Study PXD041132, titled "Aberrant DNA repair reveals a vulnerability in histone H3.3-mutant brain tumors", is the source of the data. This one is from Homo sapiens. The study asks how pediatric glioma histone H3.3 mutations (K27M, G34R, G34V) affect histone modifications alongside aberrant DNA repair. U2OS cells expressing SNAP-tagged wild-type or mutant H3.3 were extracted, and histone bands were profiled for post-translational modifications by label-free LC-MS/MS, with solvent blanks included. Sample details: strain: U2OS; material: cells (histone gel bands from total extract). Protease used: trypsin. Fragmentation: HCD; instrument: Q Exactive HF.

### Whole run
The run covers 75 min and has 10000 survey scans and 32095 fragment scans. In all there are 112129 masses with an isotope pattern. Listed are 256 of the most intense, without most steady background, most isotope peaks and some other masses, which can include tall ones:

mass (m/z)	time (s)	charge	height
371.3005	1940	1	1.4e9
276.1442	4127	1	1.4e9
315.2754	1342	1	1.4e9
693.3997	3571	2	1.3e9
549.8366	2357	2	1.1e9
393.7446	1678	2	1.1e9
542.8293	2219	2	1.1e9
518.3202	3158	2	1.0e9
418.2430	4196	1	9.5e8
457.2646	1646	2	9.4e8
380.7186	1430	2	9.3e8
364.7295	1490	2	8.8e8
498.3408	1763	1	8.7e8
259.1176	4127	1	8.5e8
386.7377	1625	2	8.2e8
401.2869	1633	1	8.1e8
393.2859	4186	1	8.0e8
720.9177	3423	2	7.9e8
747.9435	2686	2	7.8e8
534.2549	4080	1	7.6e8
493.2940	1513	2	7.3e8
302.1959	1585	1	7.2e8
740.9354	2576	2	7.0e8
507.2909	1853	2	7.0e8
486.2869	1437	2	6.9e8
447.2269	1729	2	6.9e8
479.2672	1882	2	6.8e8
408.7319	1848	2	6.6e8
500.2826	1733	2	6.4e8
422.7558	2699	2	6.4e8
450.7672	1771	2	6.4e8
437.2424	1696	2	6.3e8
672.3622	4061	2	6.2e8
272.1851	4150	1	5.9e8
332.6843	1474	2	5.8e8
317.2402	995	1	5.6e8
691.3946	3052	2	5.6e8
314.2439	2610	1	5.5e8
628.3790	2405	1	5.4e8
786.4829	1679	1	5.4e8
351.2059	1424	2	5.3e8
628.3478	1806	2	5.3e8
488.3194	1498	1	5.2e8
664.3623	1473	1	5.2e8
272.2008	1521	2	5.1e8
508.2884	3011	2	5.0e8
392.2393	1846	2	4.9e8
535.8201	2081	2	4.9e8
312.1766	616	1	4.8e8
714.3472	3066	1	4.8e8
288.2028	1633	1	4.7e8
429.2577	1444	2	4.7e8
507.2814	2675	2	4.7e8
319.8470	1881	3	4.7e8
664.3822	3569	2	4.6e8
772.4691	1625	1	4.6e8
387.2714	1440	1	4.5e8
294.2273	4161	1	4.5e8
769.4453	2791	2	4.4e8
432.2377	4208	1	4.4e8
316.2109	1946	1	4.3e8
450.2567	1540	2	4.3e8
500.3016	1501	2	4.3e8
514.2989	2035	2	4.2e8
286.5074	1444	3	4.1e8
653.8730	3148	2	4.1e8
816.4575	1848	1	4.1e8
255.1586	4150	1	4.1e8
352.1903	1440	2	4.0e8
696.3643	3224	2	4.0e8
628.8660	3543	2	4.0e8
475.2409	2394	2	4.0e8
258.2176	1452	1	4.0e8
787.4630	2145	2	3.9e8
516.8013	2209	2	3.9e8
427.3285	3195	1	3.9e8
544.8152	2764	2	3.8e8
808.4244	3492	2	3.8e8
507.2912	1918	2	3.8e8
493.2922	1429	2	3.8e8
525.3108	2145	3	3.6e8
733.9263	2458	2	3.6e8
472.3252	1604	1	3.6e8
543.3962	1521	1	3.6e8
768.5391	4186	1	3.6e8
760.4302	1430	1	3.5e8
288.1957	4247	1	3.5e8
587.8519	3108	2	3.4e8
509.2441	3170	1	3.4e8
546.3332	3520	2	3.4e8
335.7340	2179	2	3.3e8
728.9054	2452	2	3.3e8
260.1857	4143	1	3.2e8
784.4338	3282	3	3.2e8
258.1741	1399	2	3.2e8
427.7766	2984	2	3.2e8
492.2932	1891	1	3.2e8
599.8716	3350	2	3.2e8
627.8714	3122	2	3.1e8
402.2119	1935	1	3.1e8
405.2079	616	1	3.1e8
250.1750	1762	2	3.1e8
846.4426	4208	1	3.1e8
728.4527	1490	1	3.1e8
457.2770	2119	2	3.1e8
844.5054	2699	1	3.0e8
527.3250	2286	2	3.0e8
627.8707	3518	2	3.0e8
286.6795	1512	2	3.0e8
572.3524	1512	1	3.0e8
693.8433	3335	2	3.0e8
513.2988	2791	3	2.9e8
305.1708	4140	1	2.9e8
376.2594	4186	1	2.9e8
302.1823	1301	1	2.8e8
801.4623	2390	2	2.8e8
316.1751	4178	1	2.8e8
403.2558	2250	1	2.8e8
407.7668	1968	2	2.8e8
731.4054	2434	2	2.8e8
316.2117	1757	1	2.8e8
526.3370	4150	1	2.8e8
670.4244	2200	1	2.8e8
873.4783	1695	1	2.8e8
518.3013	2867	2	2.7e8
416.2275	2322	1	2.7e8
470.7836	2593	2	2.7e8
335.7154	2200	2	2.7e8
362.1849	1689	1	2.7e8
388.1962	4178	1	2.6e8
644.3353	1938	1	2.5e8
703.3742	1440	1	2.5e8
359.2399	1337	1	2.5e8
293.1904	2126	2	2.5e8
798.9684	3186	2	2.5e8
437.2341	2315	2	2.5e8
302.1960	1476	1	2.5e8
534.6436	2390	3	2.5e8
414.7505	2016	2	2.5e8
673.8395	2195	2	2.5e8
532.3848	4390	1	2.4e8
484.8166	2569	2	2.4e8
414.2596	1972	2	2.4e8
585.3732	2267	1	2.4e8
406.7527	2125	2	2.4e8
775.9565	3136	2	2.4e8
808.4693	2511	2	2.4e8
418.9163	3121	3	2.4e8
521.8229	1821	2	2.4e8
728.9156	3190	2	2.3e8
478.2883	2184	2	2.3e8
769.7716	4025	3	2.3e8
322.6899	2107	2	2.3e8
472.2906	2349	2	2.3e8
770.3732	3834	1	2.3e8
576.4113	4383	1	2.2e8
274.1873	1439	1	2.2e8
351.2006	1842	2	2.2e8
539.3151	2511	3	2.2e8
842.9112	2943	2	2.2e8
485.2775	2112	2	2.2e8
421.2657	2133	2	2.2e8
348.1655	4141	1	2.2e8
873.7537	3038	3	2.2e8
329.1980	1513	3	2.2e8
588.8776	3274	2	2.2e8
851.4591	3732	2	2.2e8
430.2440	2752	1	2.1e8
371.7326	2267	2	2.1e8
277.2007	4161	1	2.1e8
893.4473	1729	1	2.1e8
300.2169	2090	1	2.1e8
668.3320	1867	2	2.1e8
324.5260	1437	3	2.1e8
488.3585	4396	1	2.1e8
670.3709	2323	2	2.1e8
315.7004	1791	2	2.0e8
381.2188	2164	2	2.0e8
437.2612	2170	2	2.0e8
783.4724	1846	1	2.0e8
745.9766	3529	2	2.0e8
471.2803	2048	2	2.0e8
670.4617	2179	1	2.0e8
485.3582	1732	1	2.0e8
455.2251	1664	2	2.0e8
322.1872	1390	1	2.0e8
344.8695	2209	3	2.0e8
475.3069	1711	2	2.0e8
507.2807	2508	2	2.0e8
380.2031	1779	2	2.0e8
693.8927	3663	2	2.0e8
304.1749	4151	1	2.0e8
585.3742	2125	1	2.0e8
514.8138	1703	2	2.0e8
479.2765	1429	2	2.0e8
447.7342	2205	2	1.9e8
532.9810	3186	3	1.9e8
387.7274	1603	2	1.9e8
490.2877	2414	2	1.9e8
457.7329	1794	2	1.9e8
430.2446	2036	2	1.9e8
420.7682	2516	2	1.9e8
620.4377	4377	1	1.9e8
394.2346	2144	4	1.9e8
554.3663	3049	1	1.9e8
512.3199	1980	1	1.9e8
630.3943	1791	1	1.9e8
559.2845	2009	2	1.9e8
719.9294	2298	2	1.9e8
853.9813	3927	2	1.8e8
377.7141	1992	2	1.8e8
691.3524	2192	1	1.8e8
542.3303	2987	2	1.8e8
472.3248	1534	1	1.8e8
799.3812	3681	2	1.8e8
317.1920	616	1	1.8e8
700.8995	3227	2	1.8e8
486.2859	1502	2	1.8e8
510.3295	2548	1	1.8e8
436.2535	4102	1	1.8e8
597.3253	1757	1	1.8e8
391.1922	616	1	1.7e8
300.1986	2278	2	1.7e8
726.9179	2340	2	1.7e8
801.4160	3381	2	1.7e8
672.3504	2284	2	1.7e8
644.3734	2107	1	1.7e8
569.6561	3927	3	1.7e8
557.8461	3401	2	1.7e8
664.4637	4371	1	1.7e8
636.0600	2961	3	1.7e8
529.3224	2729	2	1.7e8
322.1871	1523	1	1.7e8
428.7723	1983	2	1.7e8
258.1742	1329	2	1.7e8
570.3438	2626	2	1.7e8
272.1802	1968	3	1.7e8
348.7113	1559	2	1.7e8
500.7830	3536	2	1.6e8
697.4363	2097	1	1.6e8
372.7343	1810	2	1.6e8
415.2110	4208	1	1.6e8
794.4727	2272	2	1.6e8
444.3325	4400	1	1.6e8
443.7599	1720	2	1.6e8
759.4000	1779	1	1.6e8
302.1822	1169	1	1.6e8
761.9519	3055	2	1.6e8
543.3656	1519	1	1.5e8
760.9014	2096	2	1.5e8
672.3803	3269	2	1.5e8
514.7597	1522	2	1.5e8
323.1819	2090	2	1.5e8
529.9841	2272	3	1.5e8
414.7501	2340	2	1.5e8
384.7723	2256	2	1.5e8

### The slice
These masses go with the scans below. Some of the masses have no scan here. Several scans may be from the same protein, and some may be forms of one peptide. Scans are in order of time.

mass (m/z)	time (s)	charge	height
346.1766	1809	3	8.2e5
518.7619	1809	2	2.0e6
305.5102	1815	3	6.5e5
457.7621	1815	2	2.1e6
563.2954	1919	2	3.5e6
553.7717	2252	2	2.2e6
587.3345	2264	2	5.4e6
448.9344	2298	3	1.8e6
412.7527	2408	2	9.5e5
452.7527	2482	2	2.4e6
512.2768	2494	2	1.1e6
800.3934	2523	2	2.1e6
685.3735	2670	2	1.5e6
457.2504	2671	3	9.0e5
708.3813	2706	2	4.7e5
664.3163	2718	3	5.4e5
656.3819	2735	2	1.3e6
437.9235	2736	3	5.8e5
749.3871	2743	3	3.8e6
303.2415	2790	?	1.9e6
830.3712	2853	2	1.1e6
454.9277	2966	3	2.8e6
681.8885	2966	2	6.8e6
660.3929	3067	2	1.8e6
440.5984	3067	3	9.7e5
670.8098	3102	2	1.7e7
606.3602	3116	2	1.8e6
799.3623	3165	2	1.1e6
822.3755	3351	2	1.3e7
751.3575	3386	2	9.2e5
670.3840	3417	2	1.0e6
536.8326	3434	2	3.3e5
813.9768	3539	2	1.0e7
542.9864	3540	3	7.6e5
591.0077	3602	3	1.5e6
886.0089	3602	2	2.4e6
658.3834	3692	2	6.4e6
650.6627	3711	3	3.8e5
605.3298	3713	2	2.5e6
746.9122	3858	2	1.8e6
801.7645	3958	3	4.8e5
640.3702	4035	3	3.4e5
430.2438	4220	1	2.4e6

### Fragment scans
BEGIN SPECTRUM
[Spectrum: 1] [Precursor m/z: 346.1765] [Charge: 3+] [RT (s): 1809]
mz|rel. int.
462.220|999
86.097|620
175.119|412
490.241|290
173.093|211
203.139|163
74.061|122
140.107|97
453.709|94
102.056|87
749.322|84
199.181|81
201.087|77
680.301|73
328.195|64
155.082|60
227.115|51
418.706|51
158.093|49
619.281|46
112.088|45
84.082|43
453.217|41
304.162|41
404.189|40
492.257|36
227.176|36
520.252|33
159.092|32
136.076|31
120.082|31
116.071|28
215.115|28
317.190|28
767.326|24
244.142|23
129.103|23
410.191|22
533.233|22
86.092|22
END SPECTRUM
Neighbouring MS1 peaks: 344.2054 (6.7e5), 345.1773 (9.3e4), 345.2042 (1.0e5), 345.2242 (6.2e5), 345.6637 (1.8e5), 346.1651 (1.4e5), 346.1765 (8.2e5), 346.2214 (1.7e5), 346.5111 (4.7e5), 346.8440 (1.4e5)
Annotation: 175.12: y1, 404.19: y3, 533.23: y4, 680.30: y5, 418.71: y6^2, 462.22: y7^2, 158.09: y1-NH3, 410.19: y6-NH3^2, 453.22: y7-H2O^2, 453.71: y7-NH3^2, 244.14: int(SR), 520.25: int(SRFE), 86.10: imm L/I, 102.06: imm E, 112.09: imm R-NH3, 120.08: imm F
Candidates, best first:
* LSRFENDR	0.99

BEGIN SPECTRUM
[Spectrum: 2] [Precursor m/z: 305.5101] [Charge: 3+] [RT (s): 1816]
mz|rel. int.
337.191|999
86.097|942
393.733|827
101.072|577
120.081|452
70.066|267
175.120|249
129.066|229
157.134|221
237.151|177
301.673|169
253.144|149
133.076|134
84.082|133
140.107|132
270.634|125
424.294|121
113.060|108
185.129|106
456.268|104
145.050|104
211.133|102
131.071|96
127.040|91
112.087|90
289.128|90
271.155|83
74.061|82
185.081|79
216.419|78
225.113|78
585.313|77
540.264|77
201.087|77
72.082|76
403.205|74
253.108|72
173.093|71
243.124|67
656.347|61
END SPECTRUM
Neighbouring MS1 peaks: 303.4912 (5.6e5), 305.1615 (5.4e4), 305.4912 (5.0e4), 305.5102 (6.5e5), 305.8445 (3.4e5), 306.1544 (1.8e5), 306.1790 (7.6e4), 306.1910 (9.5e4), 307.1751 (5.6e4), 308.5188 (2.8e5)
Annotation: 175.12: y1, 237.15: y4^2, 301.67: y5^2, 337.19: y6^2, 393.73: y7^2, 129.07: b2, 456.27: y4-NH3, 585.31: y5-NH3, 656.35: y6-NH3, 101.07: a2, 157.13: int(AL-CO), 173.09: int(AE-CO), 185.13: int(AL), 201.09: int(AE), 86.10: imm L/I, 112.09: imm R-NH3
Candidates, best first:
* GALAEAARR	0.99

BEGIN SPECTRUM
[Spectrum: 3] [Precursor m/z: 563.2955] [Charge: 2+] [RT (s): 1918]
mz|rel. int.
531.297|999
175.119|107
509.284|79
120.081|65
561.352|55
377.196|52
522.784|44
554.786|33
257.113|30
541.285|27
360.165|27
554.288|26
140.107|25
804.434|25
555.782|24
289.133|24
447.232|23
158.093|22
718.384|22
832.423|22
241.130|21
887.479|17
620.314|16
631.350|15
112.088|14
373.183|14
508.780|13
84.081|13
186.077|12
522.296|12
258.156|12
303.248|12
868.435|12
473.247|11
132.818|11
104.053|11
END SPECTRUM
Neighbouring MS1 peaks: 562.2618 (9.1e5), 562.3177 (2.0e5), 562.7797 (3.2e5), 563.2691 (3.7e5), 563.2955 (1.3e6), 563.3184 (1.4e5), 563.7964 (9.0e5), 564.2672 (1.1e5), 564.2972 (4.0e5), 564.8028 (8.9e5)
Annotation: 175.12: y1, 868.44: y6, 258.16: b2, 158.09: y1-NH3, 373.18: y3-NH3, 473.25: y4-CH4SO, 620.31: y5-CH4SO, 804.43: y6-CH4SO, 241.13: b2-NH3, 718.38: b5-H2O, 887.48: b7-CH4SO, 531.30: p-CH4SO^2, 554.29: p-H2O^2, 554.79: p-NH3^2, 104.05: imm M, 112.09: imm R-NH3, 120.08: imm F
Candidates, best first:
* TRK[+56.0262]FM[+15.9949]TNR	0.40

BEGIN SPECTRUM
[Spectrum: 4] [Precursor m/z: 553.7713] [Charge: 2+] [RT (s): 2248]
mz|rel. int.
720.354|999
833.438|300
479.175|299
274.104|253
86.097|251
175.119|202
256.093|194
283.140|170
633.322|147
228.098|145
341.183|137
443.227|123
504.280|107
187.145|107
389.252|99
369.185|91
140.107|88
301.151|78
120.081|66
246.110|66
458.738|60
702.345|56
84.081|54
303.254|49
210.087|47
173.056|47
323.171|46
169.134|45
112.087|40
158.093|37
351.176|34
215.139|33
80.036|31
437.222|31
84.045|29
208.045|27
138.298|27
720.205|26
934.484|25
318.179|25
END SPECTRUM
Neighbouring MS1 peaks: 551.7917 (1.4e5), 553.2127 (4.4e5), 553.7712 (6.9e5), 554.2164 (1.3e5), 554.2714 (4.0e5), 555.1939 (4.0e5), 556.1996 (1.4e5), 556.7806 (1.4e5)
Annotation: 175.12: y1, 389.25: y3, 504.28: y4, 633.32: y5, 720.35: y6, 833.44: y7, 934.48: y8, 173.06: b2, 274.10: b3, 158.09: y1-NH3, 702.35: y6-H2O, 458.74: y8-H2O^2, 256.09: b3-H2O, 246.11: a3, 187.15: int(TI-CO), 215.14: int(TI), 84.05: imm E-H2O, 86.10: imm L/I, 112.09: imm R-NH3
Candidates, best first:
* DGTISEDTIR	0.99

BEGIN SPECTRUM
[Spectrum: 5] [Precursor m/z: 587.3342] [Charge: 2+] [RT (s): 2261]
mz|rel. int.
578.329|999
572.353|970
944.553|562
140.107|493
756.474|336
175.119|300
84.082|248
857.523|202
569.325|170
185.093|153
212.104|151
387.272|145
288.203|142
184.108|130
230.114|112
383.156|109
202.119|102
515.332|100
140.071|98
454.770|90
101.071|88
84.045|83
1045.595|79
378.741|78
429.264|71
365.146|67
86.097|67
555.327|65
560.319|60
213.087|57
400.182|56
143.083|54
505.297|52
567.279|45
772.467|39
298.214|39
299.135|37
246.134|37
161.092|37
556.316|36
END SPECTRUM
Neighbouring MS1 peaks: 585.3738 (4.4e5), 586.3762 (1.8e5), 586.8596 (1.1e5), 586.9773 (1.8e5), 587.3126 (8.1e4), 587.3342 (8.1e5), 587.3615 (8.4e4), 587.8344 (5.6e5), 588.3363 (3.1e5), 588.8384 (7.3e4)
Annotation: 175.12: y1, 288.20: y2, 387.27: y3, 515.33: y4, 572.35: y5, 756.47: y6, 378.74: y6^2, 857.52: y7, 429.26: y7^2, 944.55: y8, 1045.60: y9, 230.11: b2, 555.33: y5-NH3, 212.10: b2-H2O, 213.09: b2-NH3, 299.14: b3-H2O, 400.18: b4-H2O, 101.07: a1, 202.12: a2, 578.33: p-H2O^2, 84.05: imm Q-NH3, 86.10: imm L/I
Candidates, best first:
* QTSTK[+56.0262]GQVLR	0.90

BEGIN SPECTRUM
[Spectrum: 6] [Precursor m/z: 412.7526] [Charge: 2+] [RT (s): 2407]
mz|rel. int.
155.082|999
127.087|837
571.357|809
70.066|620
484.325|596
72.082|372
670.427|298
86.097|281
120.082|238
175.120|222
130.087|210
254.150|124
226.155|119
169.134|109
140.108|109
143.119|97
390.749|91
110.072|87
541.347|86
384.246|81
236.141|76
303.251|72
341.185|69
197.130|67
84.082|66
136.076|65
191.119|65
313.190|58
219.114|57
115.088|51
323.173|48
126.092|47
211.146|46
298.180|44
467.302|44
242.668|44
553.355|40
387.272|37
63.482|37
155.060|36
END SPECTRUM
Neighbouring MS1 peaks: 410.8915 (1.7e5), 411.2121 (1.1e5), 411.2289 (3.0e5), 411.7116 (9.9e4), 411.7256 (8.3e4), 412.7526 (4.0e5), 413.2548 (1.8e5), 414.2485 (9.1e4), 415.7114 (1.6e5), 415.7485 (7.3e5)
Annotation: 175.12: y1, 387.27: y3, 484.33: y4, 242.67: y4^2, 571.36: y5, 670.43: y6, 384.25: y7^2, 155.08: b2, 254.15: b3, 341.19: b4, 467.30: y4-NH3, 236.14: b3-H2O, 323.17: b4-H2O, 127.09: a2, 226.16: a3, 313.19: a4, 169.13: int(PV-CO), 197.13: int(PV), 211.15: int(PL), 298.18: int(SPL), 70.07: imm P, 72.08: imm V, 86.10: imm L/I
Candidates, best first:
* GPVSPLVR	0.99

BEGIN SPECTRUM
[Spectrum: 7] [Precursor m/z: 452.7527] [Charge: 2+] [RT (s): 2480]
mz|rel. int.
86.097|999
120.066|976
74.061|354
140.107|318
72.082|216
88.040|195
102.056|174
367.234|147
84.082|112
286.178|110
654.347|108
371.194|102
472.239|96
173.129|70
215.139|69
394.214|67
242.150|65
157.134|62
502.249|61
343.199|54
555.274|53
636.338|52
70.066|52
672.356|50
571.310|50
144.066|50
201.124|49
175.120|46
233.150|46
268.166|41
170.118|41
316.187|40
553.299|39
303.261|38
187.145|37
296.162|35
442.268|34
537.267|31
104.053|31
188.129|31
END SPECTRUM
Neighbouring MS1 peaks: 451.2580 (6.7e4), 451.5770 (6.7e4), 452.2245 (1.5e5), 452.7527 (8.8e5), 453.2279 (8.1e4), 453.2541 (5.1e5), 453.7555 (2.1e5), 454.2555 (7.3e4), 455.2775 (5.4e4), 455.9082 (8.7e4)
Annotation: 120.07: y1, 233.15: y2, 201.12: b2, 442.27: b4, 571.31: b5, 672.36: b6, 102.06: y1-H2O, 215.14: y2-H2O, 316.19: y3-H2O, 502.25: y5-H2O, 394.21: y7-H2O^2, 367.23: b3-H2O, 553.30: b5-H2O, 654.35: b6-H2O, 173.13: a2, 242.15: int(K[+56.0262]G), 268.17: int(TK[+56.0262]-H2O), 286.18: int(TK[+56.0262]), 343.20: int(TK[+56.0262]G), 371.19: int(K[+56.0262]GE), 472.24: int(TK[+56.0262]GE), 72.08: imm V, 74.06: imm T, 86.10: imm L/I
Candidates, best first:
* VTK[+56.0262]GETLT	0.90

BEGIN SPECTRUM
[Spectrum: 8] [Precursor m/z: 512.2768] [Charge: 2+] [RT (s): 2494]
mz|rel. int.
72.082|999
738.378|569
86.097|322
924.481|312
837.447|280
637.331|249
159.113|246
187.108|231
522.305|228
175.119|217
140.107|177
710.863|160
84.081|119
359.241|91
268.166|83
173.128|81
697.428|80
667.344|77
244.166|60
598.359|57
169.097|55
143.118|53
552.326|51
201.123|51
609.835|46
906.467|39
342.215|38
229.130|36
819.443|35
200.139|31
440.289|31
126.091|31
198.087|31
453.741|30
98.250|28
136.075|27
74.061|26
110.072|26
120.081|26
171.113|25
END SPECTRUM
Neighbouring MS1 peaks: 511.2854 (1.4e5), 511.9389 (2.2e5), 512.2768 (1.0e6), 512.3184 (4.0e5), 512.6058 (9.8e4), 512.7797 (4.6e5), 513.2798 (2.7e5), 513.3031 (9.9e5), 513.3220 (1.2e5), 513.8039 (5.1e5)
Annotation: 175.12: y1, 359.24: y2, 522.31: y3, 637.33: y4, 738.38: y5, 837.45: y6, 924.48: y7, 187.11: b2, 342.22: y2-NH3, 819.44: y6-H2O, 906.47: y7-H2O, 453.74: y7-H2O^2, 169.10: b2-H2O, 268.17: b3-H2O, 159.11: a2, 173.13: int(VT-CO), 201.12: int(VT), 72.08: imm V, 74.06: imm T, 136.08: imm Y
Candidates, best first:
* VSVTDYK[+56.0262]R	0.90

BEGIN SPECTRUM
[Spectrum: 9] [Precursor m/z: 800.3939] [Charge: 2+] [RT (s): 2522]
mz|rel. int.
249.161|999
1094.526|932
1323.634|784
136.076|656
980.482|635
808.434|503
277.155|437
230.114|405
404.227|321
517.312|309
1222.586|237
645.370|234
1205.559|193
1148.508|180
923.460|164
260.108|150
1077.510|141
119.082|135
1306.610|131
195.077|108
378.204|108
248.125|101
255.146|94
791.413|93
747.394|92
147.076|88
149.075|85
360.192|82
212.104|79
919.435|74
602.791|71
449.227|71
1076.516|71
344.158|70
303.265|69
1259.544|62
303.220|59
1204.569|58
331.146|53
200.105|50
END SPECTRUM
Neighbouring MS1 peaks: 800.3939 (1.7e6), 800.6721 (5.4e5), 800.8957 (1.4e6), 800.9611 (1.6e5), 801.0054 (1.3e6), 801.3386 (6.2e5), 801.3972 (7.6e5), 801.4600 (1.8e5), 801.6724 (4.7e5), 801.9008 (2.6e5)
Annotation: 147.08: y1, 248.13: y2, 404.23: y3, 517.31: y4, 645.37: y5, 808.43: y6, 923.46: y7, 980.48: y8, 1094.53: y9, 1222.59: y10, 1323.63: y11, 277.16: b2, 378.20: b3, 230.11: y2-H2O, 791.41: y6-NH3, 1076.52: y9-H2O, 1077.51: y9-NH3, 1204.57: y10-H2O, 1205.56: y10-NH3, 602.79: y10-H2O^2, 1306.61: y11-NH3, 360.19: b3-H2O, 249.16: a2, 344.16: int(TQN), 136.08: imm Y
Candidates, best first:
* YITQNGDYQLRTQ	0.99
Another precursor seems to contribute: MQAQMQMQM[+15.9949]QGGDGDGGALGHHV, charge 3, m/z 800.67; its peaks: 255.15: y2, 260.11: b2, 331.15: b3, 449.23: y4, 747.39: y8, 919.44: y10, 1148.51: y13

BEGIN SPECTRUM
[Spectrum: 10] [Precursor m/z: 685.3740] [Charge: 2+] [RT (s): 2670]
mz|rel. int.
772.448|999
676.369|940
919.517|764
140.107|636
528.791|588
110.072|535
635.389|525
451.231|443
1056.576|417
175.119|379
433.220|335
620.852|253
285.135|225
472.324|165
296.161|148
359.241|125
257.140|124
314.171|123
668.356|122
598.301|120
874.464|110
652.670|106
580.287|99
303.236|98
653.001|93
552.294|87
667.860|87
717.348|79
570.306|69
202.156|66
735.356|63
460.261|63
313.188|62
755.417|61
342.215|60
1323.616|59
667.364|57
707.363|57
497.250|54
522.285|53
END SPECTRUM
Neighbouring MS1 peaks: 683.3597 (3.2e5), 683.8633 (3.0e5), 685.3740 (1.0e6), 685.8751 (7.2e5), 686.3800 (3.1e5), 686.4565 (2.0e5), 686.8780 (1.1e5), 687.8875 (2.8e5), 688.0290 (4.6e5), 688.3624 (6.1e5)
Annotation: 175.12: y1, 359.24: y2, 472.32: y3, 635.39: y4, 772.45: y5, 919.52: y6, 460.26: y6^2, 1056.58: y7, 528.79: y7^2, 620.85: y8^2, 314.17: b2, 451.23: b3, 598.30: b4, 735.36: b5, 342.22: y2-NH3, 755.42: y5-NH3, 296.16: b2-H2O, 433.22: b3-H2O, 580.29: b4-H2O, 717.35: b5-H2O, 497.25: b7-H2O^2, 570.31: a4, 707.36: a5, 676.37: p-H2O^2, 257.14: int(HF-CO), 285.14: int(HF), 110.07: imm H
Candidates, best first:
* EK[+56.0262]HFHYLK[+56.0262]R	0.90

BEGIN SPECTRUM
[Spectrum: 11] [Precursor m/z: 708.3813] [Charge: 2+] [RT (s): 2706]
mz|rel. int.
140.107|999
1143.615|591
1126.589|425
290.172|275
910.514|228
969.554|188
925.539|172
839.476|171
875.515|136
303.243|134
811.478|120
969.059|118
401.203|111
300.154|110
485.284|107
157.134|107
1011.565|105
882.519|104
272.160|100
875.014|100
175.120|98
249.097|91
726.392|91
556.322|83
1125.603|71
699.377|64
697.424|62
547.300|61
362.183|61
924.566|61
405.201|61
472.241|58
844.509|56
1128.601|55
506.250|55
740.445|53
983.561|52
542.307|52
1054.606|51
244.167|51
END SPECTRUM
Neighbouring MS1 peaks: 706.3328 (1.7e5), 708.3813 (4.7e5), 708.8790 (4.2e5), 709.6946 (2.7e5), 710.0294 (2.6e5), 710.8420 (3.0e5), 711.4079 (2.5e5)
Annotation: 290.17: y2, 405.20: y3, 506.25: y4, 485.28: b4, 542.31: b5, 726.39: b7, 839.48: b8, 910.51: b9, 1011.57: b10, 1126.59: b11, 272.16: y2-H2O, 811.48: a8, 882.52: a9, 983.56: a10, 699.38: p-H2O^2, 401.20: int(TDK[+56.0262]), 472.24: int(ATDK[+56.0262])
Candidates, best first:
* QRSLGPSLATDK[+56.0262]S	0.85

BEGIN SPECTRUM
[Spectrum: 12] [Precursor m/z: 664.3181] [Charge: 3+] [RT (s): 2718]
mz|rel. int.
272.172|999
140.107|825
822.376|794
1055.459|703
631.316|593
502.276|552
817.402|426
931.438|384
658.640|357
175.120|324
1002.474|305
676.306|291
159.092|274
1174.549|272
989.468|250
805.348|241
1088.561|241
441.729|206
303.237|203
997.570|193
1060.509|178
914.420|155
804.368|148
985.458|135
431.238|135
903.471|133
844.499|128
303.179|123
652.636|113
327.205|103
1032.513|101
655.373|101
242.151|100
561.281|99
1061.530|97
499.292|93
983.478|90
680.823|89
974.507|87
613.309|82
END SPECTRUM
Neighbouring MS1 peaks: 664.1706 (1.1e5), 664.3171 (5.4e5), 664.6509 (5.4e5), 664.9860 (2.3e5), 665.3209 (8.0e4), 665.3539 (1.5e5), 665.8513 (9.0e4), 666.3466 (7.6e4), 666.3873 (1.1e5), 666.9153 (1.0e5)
Annotation: 175.12: y1, 303.18: y2, 431.24: y3, 502.28: y4, 631.32: y5, 817.40: y6, 931.44: y7, 1002.47: y8, 561.28: b4, 676.31: b5, 805.35: b6, 989.47: b7, 1060.51: b8, 1174.55: b9, 680.82: b10^2, 613.31: y5-H2O, 914.42: y7-NH3, 985.46: y8-NH3, 1032.51: a8, 658.64: p-NH3^3, 159.09: imm W
Candidates, best first:
* RQFEDEK[+56.0262]ANWEAQQR	0.90

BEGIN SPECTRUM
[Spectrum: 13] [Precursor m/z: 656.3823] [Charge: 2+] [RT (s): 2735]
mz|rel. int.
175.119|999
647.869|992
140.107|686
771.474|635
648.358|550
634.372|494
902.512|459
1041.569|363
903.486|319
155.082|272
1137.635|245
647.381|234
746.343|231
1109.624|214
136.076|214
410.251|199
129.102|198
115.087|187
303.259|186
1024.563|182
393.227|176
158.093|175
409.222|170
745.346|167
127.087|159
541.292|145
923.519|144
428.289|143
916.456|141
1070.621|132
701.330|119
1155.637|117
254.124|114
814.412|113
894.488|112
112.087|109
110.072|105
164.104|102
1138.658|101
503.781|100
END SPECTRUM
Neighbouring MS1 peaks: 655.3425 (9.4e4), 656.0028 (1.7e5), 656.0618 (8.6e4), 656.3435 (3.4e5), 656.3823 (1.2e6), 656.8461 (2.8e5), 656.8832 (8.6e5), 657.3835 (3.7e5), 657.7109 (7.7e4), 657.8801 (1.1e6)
Annotation: 175.12: y1, 771.47: y6, 902.51: y7, 155.08: b2, 410.25: b4, 541.29: b5, 923.52: b8, 1024.56: b9, 1137.64: b10, 158.09: y1-NH3, 393.23: b4-NH3, 503.78: b9-H2O^2, 127.09: a2, 647.38: p-H2O^2, 647.87: p-NH3^2, 112.09: imm R-NH3
Candidates, best first:
* GPVRMPTK[+56.0262]TLR	0.90

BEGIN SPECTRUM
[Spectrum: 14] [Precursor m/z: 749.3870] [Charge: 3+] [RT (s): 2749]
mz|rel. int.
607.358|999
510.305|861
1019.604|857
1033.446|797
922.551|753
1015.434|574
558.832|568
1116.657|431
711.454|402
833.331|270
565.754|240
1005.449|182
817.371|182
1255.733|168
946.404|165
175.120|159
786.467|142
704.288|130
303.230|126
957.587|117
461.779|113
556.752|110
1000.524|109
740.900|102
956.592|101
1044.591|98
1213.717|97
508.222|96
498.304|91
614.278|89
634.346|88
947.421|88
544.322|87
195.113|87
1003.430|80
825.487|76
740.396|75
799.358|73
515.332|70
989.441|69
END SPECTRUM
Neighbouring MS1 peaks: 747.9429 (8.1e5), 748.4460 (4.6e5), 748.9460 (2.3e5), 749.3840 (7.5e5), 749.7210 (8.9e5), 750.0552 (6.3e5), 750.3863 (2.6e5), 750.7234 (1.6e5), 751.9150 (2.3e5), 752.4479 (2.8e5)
Annotation: 175.12: y1, 515.33: y4, 711.45: y6, 922.55: y8, 461.78: y8^2, 1019.60: y9, 510.31: y9^2, 1116.66: y10, 558.83: y10^2, 1213.72: y11, 607.36: y11^2, 704.29: b6, 833.33: b7, 1033.45: b9, 565.75: b10^2, 614.28: b11^2, 498.30: y4-NH3, 1015.43: b9-H2O, 508.22: b9-H2O^2, 556.75: b10-H2O^2, 1005.45: a9, 195.11: int(PP)
Candidates, best first:
* TDSREDEISPPPPNPVVK[+56.0262]GR	0.90

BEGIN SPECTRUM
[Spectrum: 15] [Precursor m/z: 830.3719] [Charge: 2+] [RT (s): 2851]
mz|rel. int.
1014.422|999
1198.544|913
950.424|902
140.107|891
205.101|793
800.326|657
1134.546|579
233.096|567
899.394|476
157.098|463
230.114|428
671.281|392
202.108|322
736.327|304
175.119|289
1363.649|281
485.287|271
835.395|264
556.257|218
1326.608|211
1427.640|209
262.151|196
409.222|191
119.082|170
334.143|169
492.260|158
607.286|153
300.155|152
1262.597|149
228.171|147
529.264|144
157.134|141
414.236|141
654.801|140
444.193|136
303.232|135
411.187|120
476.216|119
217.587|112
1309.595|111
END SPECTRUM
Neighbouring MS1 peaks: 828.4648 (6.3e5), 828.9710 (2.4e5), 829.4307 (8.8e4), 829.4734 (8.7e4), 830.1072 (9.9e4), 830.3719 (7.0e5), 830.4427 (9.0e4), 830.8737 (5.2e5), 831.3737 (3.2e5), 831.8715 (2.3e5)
Annotation: 175.12: y1, 262.15: y2, 409.22: y3, 556.26: y4, 671.28: y5, 800.33: y6, 899.39: y7, 1014.42: y8, 1198.54: y9, 1326.61: y10, 1427.64: y11, 233.10: b2, 334.14: b3, 492.26: y4-CH4SO, 607.29: y5-CH4SO, 736.33: y6-CH4SO, 835.40: y7-CH4SO, 950.42: y8-CH4SO, 1134.55: y9-CH4SO, 1262.60: y10-CH4SO, 654.80: y10-H2O^2, 1363.65: y11-CH4SO, 444.19: b4-H2O, 205.10: a2, 230.11: int(TQ), 300.16: int(K[+56.0262]D), 414.24: int(TQK[+56.0262]), 529.26: int(TQK[+56.0262]D)
Candidates, best first:
* TMTQK[+56.0262]DVEDM[+15.9949]FSR	0.90

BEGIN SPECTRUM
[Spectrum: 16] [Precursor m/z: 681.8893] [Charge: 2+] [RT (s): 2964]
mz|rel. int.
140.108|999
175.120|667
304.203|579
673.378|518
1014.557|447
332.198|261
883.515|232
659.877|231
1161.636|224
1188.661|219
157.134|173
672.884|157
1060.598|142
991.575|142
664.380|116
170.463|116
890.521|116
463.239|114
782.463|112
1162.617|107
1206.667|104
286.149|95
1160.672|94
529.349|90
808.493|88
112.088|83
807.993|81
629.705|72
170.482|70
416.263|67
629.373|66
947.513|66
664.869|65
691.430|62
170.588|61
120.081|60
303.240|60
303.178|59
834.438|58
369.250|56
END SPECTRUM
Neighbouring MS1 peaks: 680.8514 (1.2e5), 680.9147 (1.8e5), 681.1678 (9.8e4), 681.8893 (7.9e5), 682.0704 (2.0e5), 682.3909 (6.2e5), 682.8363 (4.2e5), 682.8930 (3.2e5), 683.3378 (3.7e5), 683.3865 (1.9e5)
Annotation: 175.12: y1, 303.18: y2, 416.26: y3, 529.35: y4, 332.20: b2, 463.24: b3, 834.44: b6, 947.51: b7, 1060.60: b8, 1188.66: b9, 286.15: y2-NH3, 782.46: y6-NH3, 883.52: y7-NH3, 1014.56: y8-NH3, 157.13: a1, 304.20: a2, 1160.67: a9, 672.88: p-H2O^2, 673.38: p-NH3^2, 112.09: imm R-NH3, 120.08: imm F
Candidates, best first:
* K[+56.0262]FMTNRLLQR	0.90

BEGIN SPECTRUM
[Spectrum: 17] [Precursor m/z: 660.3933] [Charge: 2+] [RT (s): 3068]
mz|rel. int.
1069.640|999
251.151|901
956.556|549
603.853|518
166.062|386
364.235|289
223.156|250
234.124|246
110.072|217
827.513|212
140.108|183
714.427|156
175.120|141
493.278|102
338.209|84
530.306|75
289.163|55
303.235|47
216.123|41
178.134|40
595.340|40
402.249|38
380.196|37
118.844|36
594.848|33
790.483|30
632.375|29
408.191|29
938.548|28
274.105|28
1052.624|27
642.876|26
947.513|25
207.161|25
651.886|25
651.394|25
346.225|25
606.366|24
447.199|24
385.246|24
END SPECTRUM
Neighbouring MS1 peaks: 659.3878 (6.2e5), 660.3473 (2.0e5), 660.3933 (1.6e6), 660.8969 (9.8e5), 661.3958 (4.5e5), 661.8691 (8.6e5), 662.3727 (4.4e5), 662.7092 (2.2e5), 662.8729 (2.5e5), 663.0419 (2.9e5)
Annotation: 175.12: y1, 289.16: y2, 402.25: y3, 530.31: y4, 714.43: y5, 827.51: y6, 956.56: y7, 1069.64: y8, 603.85: y9^2, 251.15: b2, 364.24: b3, 493.28: b4, 606.37: b5, 790.48: b6, 938.55: y7-H2O, 594.85: y9-H2O^2, 595.34: y9-NH3^2, 346.23: b3-H2O, 223.16: a2, 651.39: p-H2O^2, 651.89: p-NH3^2, 380.20: int(HLE), 110.07: imm H
Candidates, best first:
* IHLEIK[+56.0262]QLNR	0.90

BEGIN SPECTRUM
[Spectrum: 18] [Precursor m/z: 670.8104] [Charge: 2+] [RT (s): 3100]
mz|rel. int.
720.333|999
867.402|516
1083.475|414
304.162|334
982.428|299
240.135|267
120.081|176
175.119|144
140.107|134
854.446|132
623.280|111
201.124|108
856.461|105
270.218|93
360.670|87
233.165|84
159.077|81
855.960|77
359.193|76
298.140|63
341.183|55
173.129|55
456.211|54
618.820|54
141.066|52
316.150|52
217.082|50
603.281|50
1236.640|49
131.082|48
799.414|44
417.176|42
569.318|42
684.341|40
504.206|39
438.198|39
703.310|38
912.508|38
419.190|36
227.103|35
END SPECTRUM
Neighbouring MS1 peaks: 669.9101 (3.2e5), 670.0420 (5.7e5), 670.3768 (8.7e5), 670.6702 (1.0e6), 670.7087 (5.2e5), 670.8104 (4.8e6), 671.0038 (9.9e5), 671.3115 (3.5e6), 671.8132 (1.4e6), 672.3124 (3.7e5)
Annotation: 175.12: y1, 304.16: y2, 419.19: y3, 623.28: y5, 720.33: y6, 360.67: y6^2, 867.40: y7, 982.43: y8, 1083.48: y9, 159.08: b2, 359.19: b4, 703.31: y6-NH3, 141.07: b2-H2O, 240.14: b3-H2O, 341.18: b4-H2O, 456.21: b5-H2O, 603.28: b6-H2O, 131.08: a2, 173.13: int(TV-CO), 201.12: int(TV), 217.08: int(TD), 298.14: int(VTD-H2O), 316.15: int(VTD), 417.18: int(DFPG), 120.08: imm F
Candidates, best first:
* GTVTDFPGFDER	0.99
Another precursor seems to contribute: FLGTEPEPDAVGLDSGHIR, charge 3, m/z 670.67; its peaks: 569.32: y5, 684.34: y6, 854.45: y8, 1236.64: y12

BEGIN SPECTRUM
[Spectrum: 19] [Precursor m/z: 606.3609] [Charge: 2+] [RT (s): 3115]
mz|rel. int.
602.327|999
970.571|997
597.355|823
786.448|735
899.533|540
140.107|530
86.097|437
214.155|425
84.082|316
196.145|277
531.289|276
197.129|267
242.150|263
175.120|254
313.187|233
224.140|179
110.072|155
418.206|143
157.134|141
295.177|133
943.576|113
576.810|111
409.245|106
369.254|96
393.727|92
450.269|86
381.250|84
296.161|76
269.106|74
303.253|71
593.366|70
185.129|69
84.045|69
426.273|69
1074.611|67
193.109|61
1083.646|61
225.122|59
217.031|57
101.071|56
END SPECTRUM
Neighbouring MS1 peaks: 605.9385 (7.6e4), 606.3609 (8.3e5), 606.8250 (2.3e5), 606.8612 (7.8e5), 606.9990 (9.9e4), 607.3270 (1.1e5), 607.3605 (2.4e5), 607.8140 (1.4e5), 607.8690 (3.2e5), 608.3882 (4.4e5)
Annotation: 175.12: y1, 418.21: y3, 531.29: y4, 602.33: y5, 786.45: y6, 393.73: y6^2, 899.53: y7, 450.27: y7^2, 970.57: y8, 1083.65: y9, 242.15: b2, 313.19: b3, 426.27: b4, 224.14: b2-H2O, 225.12: b2-NH3, 295.18: b3-H2O, 296.16: b3-NH3, 409.25: b4-NH3, 593.37: b5-NH3, 101.07: a1, 214.16: a2, 597.36: p-H2O^2, 157.13: int(LA-CO), 185.13: int(LA), 84.05: imm E-H2O, 86.10: imm L/I
Candidates, best first:
* QLALK[+56.0262]ALNER	0.90

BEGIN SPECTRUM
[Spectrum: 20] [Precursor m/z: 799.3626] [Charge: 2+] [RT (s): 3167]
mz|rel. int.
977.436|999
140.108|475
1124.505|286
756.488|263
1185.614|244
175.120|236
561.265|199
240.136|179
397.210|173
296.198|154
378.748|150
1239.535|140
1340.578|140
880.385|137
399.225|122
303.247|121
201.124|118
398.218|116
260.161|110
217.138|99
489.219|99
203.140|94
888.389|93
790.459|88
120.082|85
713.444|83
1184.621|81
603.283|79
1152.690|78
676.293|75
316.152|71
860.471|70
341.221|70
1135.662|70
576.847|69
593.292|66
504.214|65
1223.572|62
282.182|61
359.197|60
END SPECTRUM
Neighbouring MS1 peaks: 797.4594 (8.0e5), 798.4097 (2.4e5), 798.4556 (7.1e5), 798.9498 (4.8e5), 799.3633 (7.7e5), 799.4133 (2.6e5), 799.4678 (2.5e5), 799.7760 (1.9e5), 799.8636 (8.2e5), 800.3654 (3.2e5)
Compared with scan 18, this peptide measures about 257.10 Da heavier. Shared peaks include that scan's b4. Shifted by that mass, divided by the ion's charge: that scan's y2 to 561.27 (y5 here), y3 to 676.29 (y6 here), y5 to 880.39 (y8 here), y6 to 977.44 (y9 here), y6^2 to 489.22 (y9^2 here).
Annotation: 561.27: y5, 676.29: y6, 880.39: y8, 977.44: y9, 489.22: y9^2, 1124.51: y10, 1239.54: y11, 1340.58: y12, 359.20: b4, 240.14: b3-H2O, 603.28: b6-H2O, 201.12: int(TV), 316.15: int(VTD), 120.08: imm F
Candidates, best first:
* GTVTDFPGFDERADA	0.99

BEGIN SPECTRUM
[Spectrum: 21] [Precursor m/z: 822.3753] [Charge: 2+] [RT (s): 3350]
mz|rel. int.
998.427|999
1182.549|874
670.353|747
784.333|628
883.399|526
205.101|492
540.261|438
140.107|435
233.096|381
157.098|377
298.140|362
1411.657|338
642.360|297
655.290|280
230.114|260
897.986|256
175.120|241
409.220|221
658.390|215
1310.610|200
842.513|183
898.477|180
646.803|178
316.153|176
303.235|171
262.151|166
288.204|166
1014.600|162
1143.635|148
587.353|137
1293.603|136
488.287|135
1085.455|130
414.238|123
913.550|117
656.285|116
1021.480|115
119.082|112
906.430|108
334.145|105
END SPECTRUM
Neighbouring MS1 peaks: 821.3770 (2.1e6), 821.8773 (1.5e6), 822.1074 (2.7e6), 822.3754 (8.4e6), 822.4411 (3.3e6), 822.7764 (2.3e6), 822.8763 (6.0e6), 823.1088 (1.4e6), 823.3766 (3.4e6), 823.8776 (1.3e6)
Compared with scan 15, this peptide measures about 15.99 Da lighter. Recurring here: scan 15's b2, b3, y1, y2 and y3. Moved by the same mass: scan 15's y4 to 540.26, y5 to 655.29, y6 to 784.33, y7 to 883.40, y8 to 998.43.
Annotation: 175.12: y1, 262.15: y2, 409.22: y3, 540.26: y4, 655.29: y5, 784.33: y6, 883.40: y7, 998.43: y8, 1182.55: y9, 1310.61: y10, 1411.66: y11, 233.10: b2, 334.15: b3, 646.80: y10-H2O^2, 205.10: a2, 230.11: int(TQ), 414.24: int(TQK[+56.0262])
Candidates, best first:
* TMTQK[+56.0262]DVEDMFSR	0.90

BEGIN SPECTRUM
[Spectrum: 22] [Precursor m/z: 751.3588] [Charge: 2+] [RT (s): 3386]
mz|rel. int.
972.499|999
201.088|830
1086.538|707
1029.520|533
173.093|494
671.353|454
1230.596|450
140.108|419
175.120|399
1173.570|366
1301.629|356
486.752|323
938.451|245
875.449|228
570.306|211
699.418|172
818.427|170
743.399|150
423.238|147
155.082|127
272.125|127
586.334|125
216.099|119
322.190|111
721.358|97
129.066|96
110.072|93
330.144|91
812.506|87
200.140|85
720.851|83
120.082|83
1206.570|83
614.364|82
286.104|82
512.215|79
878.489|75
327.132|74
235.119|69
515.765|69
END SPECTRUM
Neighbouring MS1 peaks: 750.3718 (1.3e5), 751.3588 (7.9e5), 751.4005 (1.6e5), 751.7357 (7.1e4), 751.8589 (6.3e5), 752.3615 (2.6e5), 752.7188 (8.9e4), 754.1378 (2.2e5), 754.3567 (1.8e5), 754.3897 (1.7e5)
Annotation: 175.12: y1, 322.19: y2, 423.24: y3, 570.31: y4, 671.35: y5, 818.43: y6, 875.45: y7, 972.50: y8, 486.75: y8^2, 1029.52: y9, 1086.54: y10, 1173.57: y11, 1230.60: y12, 1301.63: y13, 201.09: b2, 272.13: b3, 512.22: b7-H2O, 173.09: a2, 129.07: int(AG), 155.08: int(GP), 216.10: int(AGS), 120.08: imm F
Candidates, best first:
* AEAGSGGPGFTFTFR	0.99

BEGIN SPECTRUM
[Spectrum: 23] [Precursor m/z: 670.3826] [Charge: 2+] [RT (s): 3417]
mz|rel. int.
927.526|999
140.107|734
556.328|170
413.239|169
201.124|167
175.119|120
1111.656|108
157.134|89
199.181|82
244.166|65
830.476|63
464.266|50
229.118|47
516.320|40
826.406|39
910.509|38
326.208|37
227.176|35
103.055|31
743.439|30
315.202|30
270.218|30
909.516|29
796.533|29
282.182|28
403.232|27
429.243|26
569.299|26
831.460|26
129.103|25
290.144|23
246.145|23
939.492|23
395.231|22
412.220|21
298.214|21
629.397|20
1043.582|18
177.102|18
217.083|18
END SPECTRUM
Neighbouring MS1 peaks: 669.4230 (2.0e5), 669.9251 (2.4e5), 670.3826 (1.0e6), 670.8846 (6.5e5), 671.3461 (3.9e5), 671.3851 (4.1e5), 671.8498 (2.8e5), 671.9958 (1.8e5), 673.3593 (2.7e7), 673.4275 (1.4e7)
Annotation: 175.12: y1, 290.14: y2, 403.23: y3, 516.32: y4, 629.40: y5, 315.20: y5^2, 743.44: y6, 830.48: y7, 927.53: y8, 464.27: y8^2, 1111.66: y9, 556.33: y9^2, 229.12: b2, 413.24: b3, 909.52: y8-H2O, 910.51: y8-NH3, 395.23: b3-H2O, 201.12: a2, 199.18: int(IL-CO), 227.18: int(IL), 270.22: int(IK[+56.0262]-CO), 282.18: int(K[+56.0262]P), 298.21: int(IK[+56.0262]), 412.22: int(PSNI)
Candidates, best first:
* DIK[+56.0262]PSNILLDR	0.90

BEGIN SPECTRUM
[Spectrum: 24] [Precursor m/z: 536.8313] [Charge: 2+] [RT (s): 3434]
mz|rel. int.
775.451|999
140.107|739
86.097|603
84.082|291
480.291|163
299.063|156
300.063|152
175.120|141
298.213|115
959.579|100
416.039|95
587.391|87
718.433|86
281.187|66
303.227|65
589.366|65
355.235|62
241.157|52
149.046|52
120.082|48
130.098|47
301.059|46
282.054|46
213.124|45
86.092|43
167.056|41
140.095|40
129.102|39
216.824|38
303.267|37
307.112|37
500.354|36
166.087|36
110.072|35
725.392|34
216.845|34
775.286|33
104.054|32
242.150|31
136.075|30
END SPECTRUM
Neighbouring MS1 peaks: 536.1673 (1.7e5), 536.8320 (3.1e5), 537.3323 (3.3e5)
Annotation: 175.12: y1, 500.35: y4, 587.39: y5, 718.43: y6, 775.45: y7, 959.58: y8, 480.29: y8^2, 298.21: b2, 355.24: b3, 281.19: b2-NH3, 242.15: int(K[+56.0262]G), 86.10: imm L/I, 104.05: imm M
Candidates, best first:
* LK[+56.0262]GMSLLVR	0.90

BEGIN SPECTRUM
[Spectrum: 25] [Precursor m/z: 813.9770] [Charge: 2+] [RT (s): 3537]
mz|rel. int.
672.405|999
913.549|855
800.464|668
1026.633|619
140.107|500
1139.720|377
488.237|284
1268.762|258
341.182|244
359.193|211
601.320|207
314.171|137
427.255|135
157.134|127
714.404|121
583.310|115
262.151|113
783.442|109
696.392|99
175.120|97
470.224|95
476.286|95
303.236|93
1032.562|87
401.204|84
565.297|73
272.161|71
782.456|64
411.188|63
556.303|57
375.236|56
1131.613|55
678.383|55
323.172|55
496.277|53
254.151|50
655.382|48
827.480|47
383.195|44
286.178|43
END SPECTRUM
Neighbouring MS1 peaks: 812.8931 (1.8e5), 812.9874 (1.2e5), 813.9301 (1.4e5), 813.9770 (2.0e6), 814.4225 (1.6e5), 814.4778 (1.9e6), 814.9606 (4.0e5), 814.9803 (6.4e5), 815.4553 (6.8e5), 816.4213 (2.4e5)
Annotation: 175.12: y1, 262.15: y2, 375.24: y3, 476.29: y4, 672.41: y6, 800.46: y7, 913.55: y8, 1026.63: y9, 1139.72: y10, 1268.76: y11, 359.19: b3, 488.24: b4, 601.32: b5, 714.40: b6, 655.38: y6-NH3, 782.46: y7-H2O, 783.44: y7-NH3, 341.18: b3-H2O, 470.22: b4-H2O, 583.31: b5-H2O, 696.39: b6-H2O, 254.15: int(SK[+56.0262]-H2O), 272.16: int(SK[+56.0262]), 286.18: int(K[+56.0262]E-CO), 314.17: int(K[+56.0262]E), 383.20: int(SK[+56.0262]E-H2O), 401.20: int(SK[+56.0262]E), 427.26: int(K[+56.0262]EL)
Candidates, best first:
* SSK[+56.0262]ELLLQPVTISR	0.90

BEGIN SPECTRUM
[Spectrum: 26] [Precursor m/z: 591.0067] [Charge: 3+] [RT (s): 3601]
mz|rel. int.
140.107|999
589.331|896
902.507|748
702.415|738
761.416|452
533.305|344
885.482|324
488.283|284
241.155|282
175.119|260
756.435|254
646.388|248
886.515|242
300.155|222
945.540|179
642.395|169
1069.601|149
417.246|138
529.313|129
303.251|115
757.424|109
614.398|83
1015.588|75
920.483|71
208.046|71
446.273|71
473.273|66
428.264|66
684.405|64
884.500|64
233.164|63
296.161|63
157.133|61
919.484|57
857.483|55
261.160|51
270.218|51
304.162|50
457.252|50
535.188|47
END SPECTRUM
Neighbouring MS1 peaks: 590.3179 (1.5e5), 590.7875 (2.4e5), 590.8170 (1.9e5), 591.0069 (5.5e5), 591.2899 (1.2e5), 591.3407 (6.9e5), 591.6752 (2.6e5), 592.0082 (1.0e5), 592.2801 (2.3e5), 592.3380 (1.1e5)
Annotation: 175.12: y1, 304.16: y2, 417.25: y3, 488.28: y4, 589.33: y5, 702.42: y6, 1015.59: y8, 428.26: b4, 529.31: b5, 642.40: b6, 756.44: b7, 885.48: b8, 1069.60: b9, 684.41: y6-H2O, 614.40: a6, 857.48: a8
Candidates, best first:
* SRLATLNEK[+56.0262]LTALER	0.90

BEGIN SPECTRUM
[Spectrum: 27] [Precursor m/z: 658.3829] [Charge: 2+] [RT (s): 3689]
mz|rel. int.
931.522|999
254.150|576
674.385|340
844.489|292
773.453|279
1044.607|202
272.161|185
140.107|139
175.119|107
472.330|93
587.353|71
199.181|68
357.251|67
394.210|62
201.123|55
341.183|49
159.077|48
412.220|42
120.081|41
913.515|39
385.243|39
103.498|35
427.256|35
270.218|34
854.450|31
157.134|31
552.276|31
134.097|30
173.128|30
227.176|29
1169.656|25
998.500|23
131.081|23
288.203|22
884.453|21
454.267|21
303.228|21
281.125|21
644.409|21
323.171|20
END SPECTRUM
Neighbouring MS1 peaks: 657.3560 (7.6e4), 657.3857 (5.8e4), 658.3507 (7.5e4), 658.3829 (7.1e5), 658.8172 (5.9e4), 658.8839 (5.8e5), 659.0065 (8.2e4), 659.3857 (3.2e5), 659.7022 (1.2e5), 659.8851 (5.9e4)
Annotation: 175.12: y1, 288.20: y2, 472.33: y3, 587.35: y4, 674.39: y5, 773.45: y6, 844.49: y7, 931.52: y8, 1044.61: y9, 159.08: b2, 272.16: b3, 385.24: b4, 913.52: y8-H2O, 254.15: b3-H2O, 454.27: b5-H2O, 131.08: a2, 357.25: a4, 173.13: int(SL-CO), 199.18: int(LI-CO), 201.12: int(SL), 227.18: int(LI)
Candidates, best first:
* ASLISAVSDK[+56.0262]LR	0.90

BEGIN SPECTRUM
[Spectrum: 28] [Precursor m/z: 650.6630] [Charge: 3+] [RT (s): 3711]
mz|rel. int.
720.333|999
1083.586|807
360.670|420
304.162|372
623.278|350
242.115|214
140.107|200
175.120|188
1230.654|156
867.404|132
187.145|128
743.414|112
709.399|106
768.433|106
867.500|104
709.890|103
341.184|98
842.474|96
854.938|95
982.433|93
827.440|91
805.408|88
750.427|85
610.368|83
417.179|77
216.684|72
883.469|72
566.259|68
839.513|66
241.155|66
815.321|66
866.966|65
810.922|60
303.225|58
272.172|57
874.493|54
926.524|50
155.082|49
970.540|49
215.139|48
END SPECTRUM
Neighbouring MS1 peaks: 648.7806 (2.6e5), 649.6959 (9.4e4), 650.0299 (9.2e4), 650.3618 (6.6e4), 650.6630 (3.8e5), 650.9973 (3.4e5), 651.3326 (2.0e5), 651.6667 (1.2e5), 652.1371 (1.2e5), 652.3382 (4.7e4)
Relative to scan 18, the neutral mass is about 609.36 Da heavier. Recurring here: that scan's y1, y2, y5, y6, y6^2, y7 and y8. Moved by the same mass: scan 18's b2 to 768.43 (b7 here).
Annotation: 175.12: y1, 304.16: y2, 566.26: y4, 623.28: y5, 720.33: y6, 360.67: y6^2, 867.40: y7, 982.43: y8, 805.41: y14^2, 854.94: y15^2, 242.12: b2, 341.18: b3, 610.37: b5, 768.43: b7, 867.50: b8, 1083.59: b10, 1230.65: b11, 750.43: b7-H2O, 839.51: a8, 155.08: int(PG), 417.18: int(DFPG)
Candidates, best first:
* [+42.0106]-AQVLRGTVTDFPGFDER	0.99

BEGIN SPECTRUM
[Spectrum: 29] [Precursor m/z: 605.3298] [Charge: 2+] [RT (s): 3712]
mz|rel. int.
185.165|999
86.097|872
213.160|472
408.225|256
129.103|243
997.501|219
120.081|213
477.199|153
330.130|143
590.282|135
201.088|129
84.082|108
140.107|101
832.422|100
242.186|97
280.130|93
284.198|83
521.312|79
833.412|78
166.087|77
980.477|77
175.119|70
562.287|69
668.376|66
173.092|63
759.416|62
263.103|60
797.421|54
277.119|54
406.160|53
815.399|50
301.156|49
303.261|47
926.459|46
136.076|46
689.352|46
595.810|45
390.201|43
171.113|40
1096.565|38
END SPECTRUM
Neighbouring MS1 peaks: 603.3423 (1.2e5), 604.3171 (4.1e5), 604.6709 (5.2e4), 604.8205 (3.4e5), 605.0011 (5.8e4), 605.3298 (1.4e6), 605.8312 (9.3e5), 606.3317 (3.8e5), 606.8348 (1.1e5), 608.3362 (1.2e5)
Annotation: 166.09: y1, 280.13: y2, 408.23: y3, 521.31: y4, 668.38: y5, 797.42: y6, 926.46: y7, 997.50: y8, 1096.57: y9, 213.16: b2, 284.20: b3, 689.35: b6, 263.10: y2-NH3, 980.48: y8-NH3, 185.17: a2, 171.11: int(VA), 173.09: int(AE-CO), 201.09: int(AE), 242.19: int(LK), 277.12: int(EF), 330.13: int(AEE), 390.20: int(EFL), 406.16: int(EEF), 477.20: int(AEEF), 84.08: imm K-NH3, 86.10: imm L/I, 120.08: imm F
Candidates, best first:
* IVAEEFLKNF	0.99

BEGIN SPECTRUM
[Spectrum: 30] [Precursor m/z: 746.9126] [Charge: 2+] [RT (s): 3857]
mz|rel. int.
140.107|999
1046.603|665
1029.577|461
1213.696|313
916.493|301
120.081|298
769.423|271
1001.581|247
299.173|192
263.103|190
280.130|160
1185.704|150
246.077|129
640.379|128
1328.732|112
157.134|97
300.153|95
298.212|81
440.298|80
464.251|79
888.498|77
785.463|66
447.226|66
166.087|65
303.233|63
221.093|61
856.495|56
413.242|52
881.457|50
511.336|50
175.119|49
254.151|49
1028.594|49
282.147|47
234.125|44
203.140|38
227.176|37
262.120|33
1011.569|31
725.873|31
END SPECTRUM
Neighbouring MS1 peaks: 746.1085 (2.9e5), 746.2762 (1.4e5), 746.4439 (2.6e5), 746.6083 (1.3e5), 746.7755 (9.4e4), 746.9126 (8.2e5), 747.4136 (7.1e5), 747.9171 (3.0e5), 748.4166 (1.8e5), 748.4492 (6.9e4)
Annotation: 166.09: y1, 280.13: y2, 464.25: y3, 440.30: b4, 511.34: b5, 640.38: b6, 769.42: b7, 916.49: b8, 1029.58: b9, 1213.70: b10, 262.12: y2-H2O, 263.10: y2-NH3, 447.23: y3-NH3, 1011.57: b9-H2O, 888.50: a8, 1001.58: a9, 1185.70: a10, 298.21: int(LK[+56.0262]), 299.17: int(K[+56.0262]N), 413.24: int(IVAE), 120.08: imm F
Candidates, best first:
* ARIVAEEFLK[+56.0262]NF	0.90

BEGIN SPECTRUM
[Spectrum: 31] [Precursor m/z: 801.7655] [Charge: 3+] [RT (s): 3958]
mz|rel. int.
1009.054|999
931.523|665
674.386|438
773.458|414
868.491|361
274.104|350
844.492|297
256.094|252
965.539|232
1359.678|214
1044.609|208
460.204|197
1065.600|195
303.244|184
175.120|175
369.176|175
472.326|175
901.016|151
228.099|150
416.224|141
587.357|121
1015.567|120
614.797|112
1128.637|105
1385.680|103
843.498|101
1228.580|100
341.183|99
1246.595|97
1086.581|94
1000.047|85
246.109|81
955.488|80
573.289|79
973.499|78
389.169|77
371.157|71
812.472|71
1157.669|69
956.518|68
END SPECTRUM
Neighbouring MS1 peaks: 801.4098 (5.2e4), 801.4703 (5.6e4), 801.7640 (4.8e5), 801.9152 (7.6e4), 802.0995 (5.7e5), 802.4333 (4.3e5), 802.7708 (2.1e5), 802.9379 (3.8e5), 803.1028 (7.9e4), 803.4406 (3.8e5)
Compared with scan 27, this peptide measures about 1087.52 Da heavier. Recurring here: that scan's y1, y3, y4, y5, y6, y7, y8 and y9. Shifted by that mass: that scan's b2 to 1246.60 (b12 here), b3 to 1359.68 (b13 here).
Annotation: 175.12: y1, 472.33: y3, 587.36: y4, 674.39: y5, 773.46: y6, 844.49: y7, 931.52: y8, 1044.61: y9, 843.50: y15^2, 901.02: y16^2, 965.54: y17^2, 1009.05: y18^2, 1065.60: y19^2, 274.10: b3, 1246.60: b12, 1359.68: b13, 1000.05: y18-H2O^2, 256.09: b3-H2O, 369.18: b4-H2O, 1228.58: b12-H2O, 614.80: b12-H2O^2, 246.11: a3
Candidates, best first:
* DGTISEDTIRASLISAVSDK[+56.0262]LR	0.90

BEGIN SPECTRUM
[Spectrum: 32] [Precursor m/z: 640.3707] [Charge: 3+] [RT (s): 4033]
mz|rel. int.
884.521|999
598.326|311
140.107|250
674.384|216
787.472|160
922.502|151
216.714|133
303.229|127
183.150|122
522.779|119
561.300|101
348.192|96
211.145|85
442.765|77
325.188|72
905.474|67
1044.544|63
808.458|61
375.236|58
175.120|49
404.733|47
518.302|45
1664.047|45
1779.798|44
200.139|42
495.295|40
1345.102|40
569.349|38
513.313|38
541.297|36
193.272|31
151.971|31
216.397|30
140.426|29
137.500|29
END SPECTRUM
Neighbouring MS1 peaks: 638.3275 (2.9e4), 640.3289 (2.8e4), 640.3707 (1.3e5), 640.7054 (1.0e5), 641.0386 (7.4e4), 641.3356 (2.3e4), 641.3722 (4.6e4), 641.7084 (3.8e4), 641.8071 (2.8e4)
Annotation: 175.12: y1, 375.24: y3, 561.30: y5, 674.38: y6, 787.47: y7, 884.52: y8, 442.77: y8^2, 541.30: b5, 598.33: b6, 348.19: b7^2, 808.46: b8, 404.73: b8^2, 922.50: b9, 518.30: b10^2, 905.47: b9-NH3, 183.15: int(PL-CO), 211.15: int(PL), 325.19: int(PLN)
Candidates, best first:
* [+56.0262]-KEGGLGPLNIPLLADVTR	0.70
* K[+56.0262]EGGLGPLNIPLLADVTR	0.10

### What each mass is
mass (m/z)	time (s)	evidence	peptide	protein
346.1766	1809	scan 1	LSRFENDR	AP1M1
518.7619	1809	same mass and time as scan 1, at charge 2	LSRFENDR	AP1M1
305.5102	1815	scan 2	GALAEAARR	AKT1S1
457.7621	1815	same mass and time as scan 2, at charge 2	GALAEAARR	AKT1S1
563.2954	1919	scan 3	TRK[+56.0262]FM[+15.9949]TNR (only a guess)	RPS24, if the peptide is right
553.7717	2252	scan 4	DGTISEDTIR	TSG101
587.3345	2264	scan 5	QTSTK[+56.0262]GQVLR	NIFK
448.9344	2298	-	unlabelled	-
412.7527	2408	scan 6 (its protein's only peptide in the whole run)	GPVSPLVR	ZNHIT2 (rests on one peptide)
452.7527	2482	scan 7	VTK[+56.0262]GETLT	BRK1
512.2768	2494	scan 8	VSVTDYK[+56.0262]R	MOCS3
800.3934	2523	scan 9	YITQNGDYQLRTQ	AP1M1
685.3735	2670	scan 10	EK[+56.0262]HFHYLK[+56.0262]R	FNTB
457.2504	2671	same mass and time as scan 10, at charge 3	EK[+56.0262]HFHYLK[+56.0262]R	FNTB
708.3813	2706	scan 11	QRSLGPSLATDK[+56.0262]S	TMX1
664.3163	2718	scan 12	RQFEDEK[+56.0262]ANWEAQQR	SEPTIN7
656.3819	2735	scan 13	GPVRMPTK[+56.0262]TLR	RPS20
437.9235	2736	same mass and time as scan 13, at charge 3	GPVRMPTK[+56.0262]TLR	RPS20
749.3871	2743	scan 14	TDSREDEISPPPPNPVVK[+56.0262]GR	PRKAR1A
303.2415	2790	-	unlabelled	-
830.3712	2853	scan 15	TMTQK[+56.0262]DVEDM[+15.9949]FSR	ELAVL1
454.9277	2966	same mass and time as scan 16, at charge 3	K[+56.0262]FMTNRLLQR	RPS24
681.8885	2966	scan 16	K[+56.0262]FMTNRLLQR	RPS24
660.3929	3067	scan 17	IHLEIK[+56.0262]QLNR	LMAN1
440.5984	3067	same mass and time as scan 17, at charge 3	IHLEIK[+56.0262]QLNR	LMAN1
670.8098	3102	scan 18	GTVTDFPGFDER	ANXA5
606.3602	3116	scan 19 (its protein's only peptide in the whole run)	QLALK[+56.0262]ALNER	TMEM115 (rests on one peptide)
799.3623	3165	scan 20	GTVTDFPGFDERADA	ANXA5
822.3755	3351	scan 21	TMTQK[+56.0262]DVEDMFSR	ELAVL1
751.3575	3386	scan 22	AEAGSGGPGFTFTFR	DNAJB2
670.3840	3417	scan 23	DIK[+56.0262]PSNILLDR	MAP2K4
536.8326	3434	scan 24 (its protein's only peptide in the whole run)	LK[+56.0262]GMSLLVR	PPP4R3A (or a close relative) (rests on one peptide)
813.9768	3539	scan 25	SSK[+56.0262]ELLLQPVTISR	ARPC4
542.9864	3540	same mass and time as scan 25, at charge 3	SSK[+56.0262]ELLLQPVTISR	ARPC4
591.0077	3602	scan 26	SRLATLNEK[+56.0262]LTALER	BRK1
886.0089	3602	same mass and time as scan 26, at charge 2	SRLATLNEK[+56.0262]LTALER	BRK1
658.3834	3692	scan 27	ASLISAVSDK[+56.0262]LR	TSG101
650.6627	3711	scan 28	[+42.0106]-AQVLRGTVTDFPGFDER	ANXA5
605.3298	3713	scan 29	IVAEEFLKNF	ARPC4
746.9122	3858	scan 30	ARIVAEEFLK[+56.0262]NF	ARPC4
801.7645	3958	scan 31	DGTISEDTIRASLISAVSDK[+56.0262]LR	TSG101
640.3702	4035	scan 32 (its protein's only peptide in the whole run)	[+56.0262]-KEGGLGPLNIPLLADVTR (site uncertain)	PRDX2 (rests on one peptide)
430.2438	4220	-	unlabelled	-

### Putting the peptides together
- Scans 1 and 9: 2 peptides of AP-1 complex subunit mu-1 (AP1M1, Q9BXS5). These scans cover residues 244-251 and 411-423 of its 423 residues.
- Scans 4, 27 and 31: 3 peptides of Tumor susceptibility gene 101 protein (TSG101, Q99816). These scans cover residues 218-239 of its 390 residues.
- Scans 7 and 26: 2 peptides of Protein BRICK1 (BRK1, Q8WUW1). These scans cover residues 45-59 and 68-75 of its 75 residues.
- Scans 18, 20 and 28: 3 peptides of Annexin A5 (ANXA5, P08758). These scans cover residues 2-21 of its 320 residues.
- Scans 25, 29 and 30: 3 peptides of Actin-related protein 2/3 complex subunit 4 (ARPC4, P59998). These scans cover residues 42-55 and 157-168 of its 168 residues.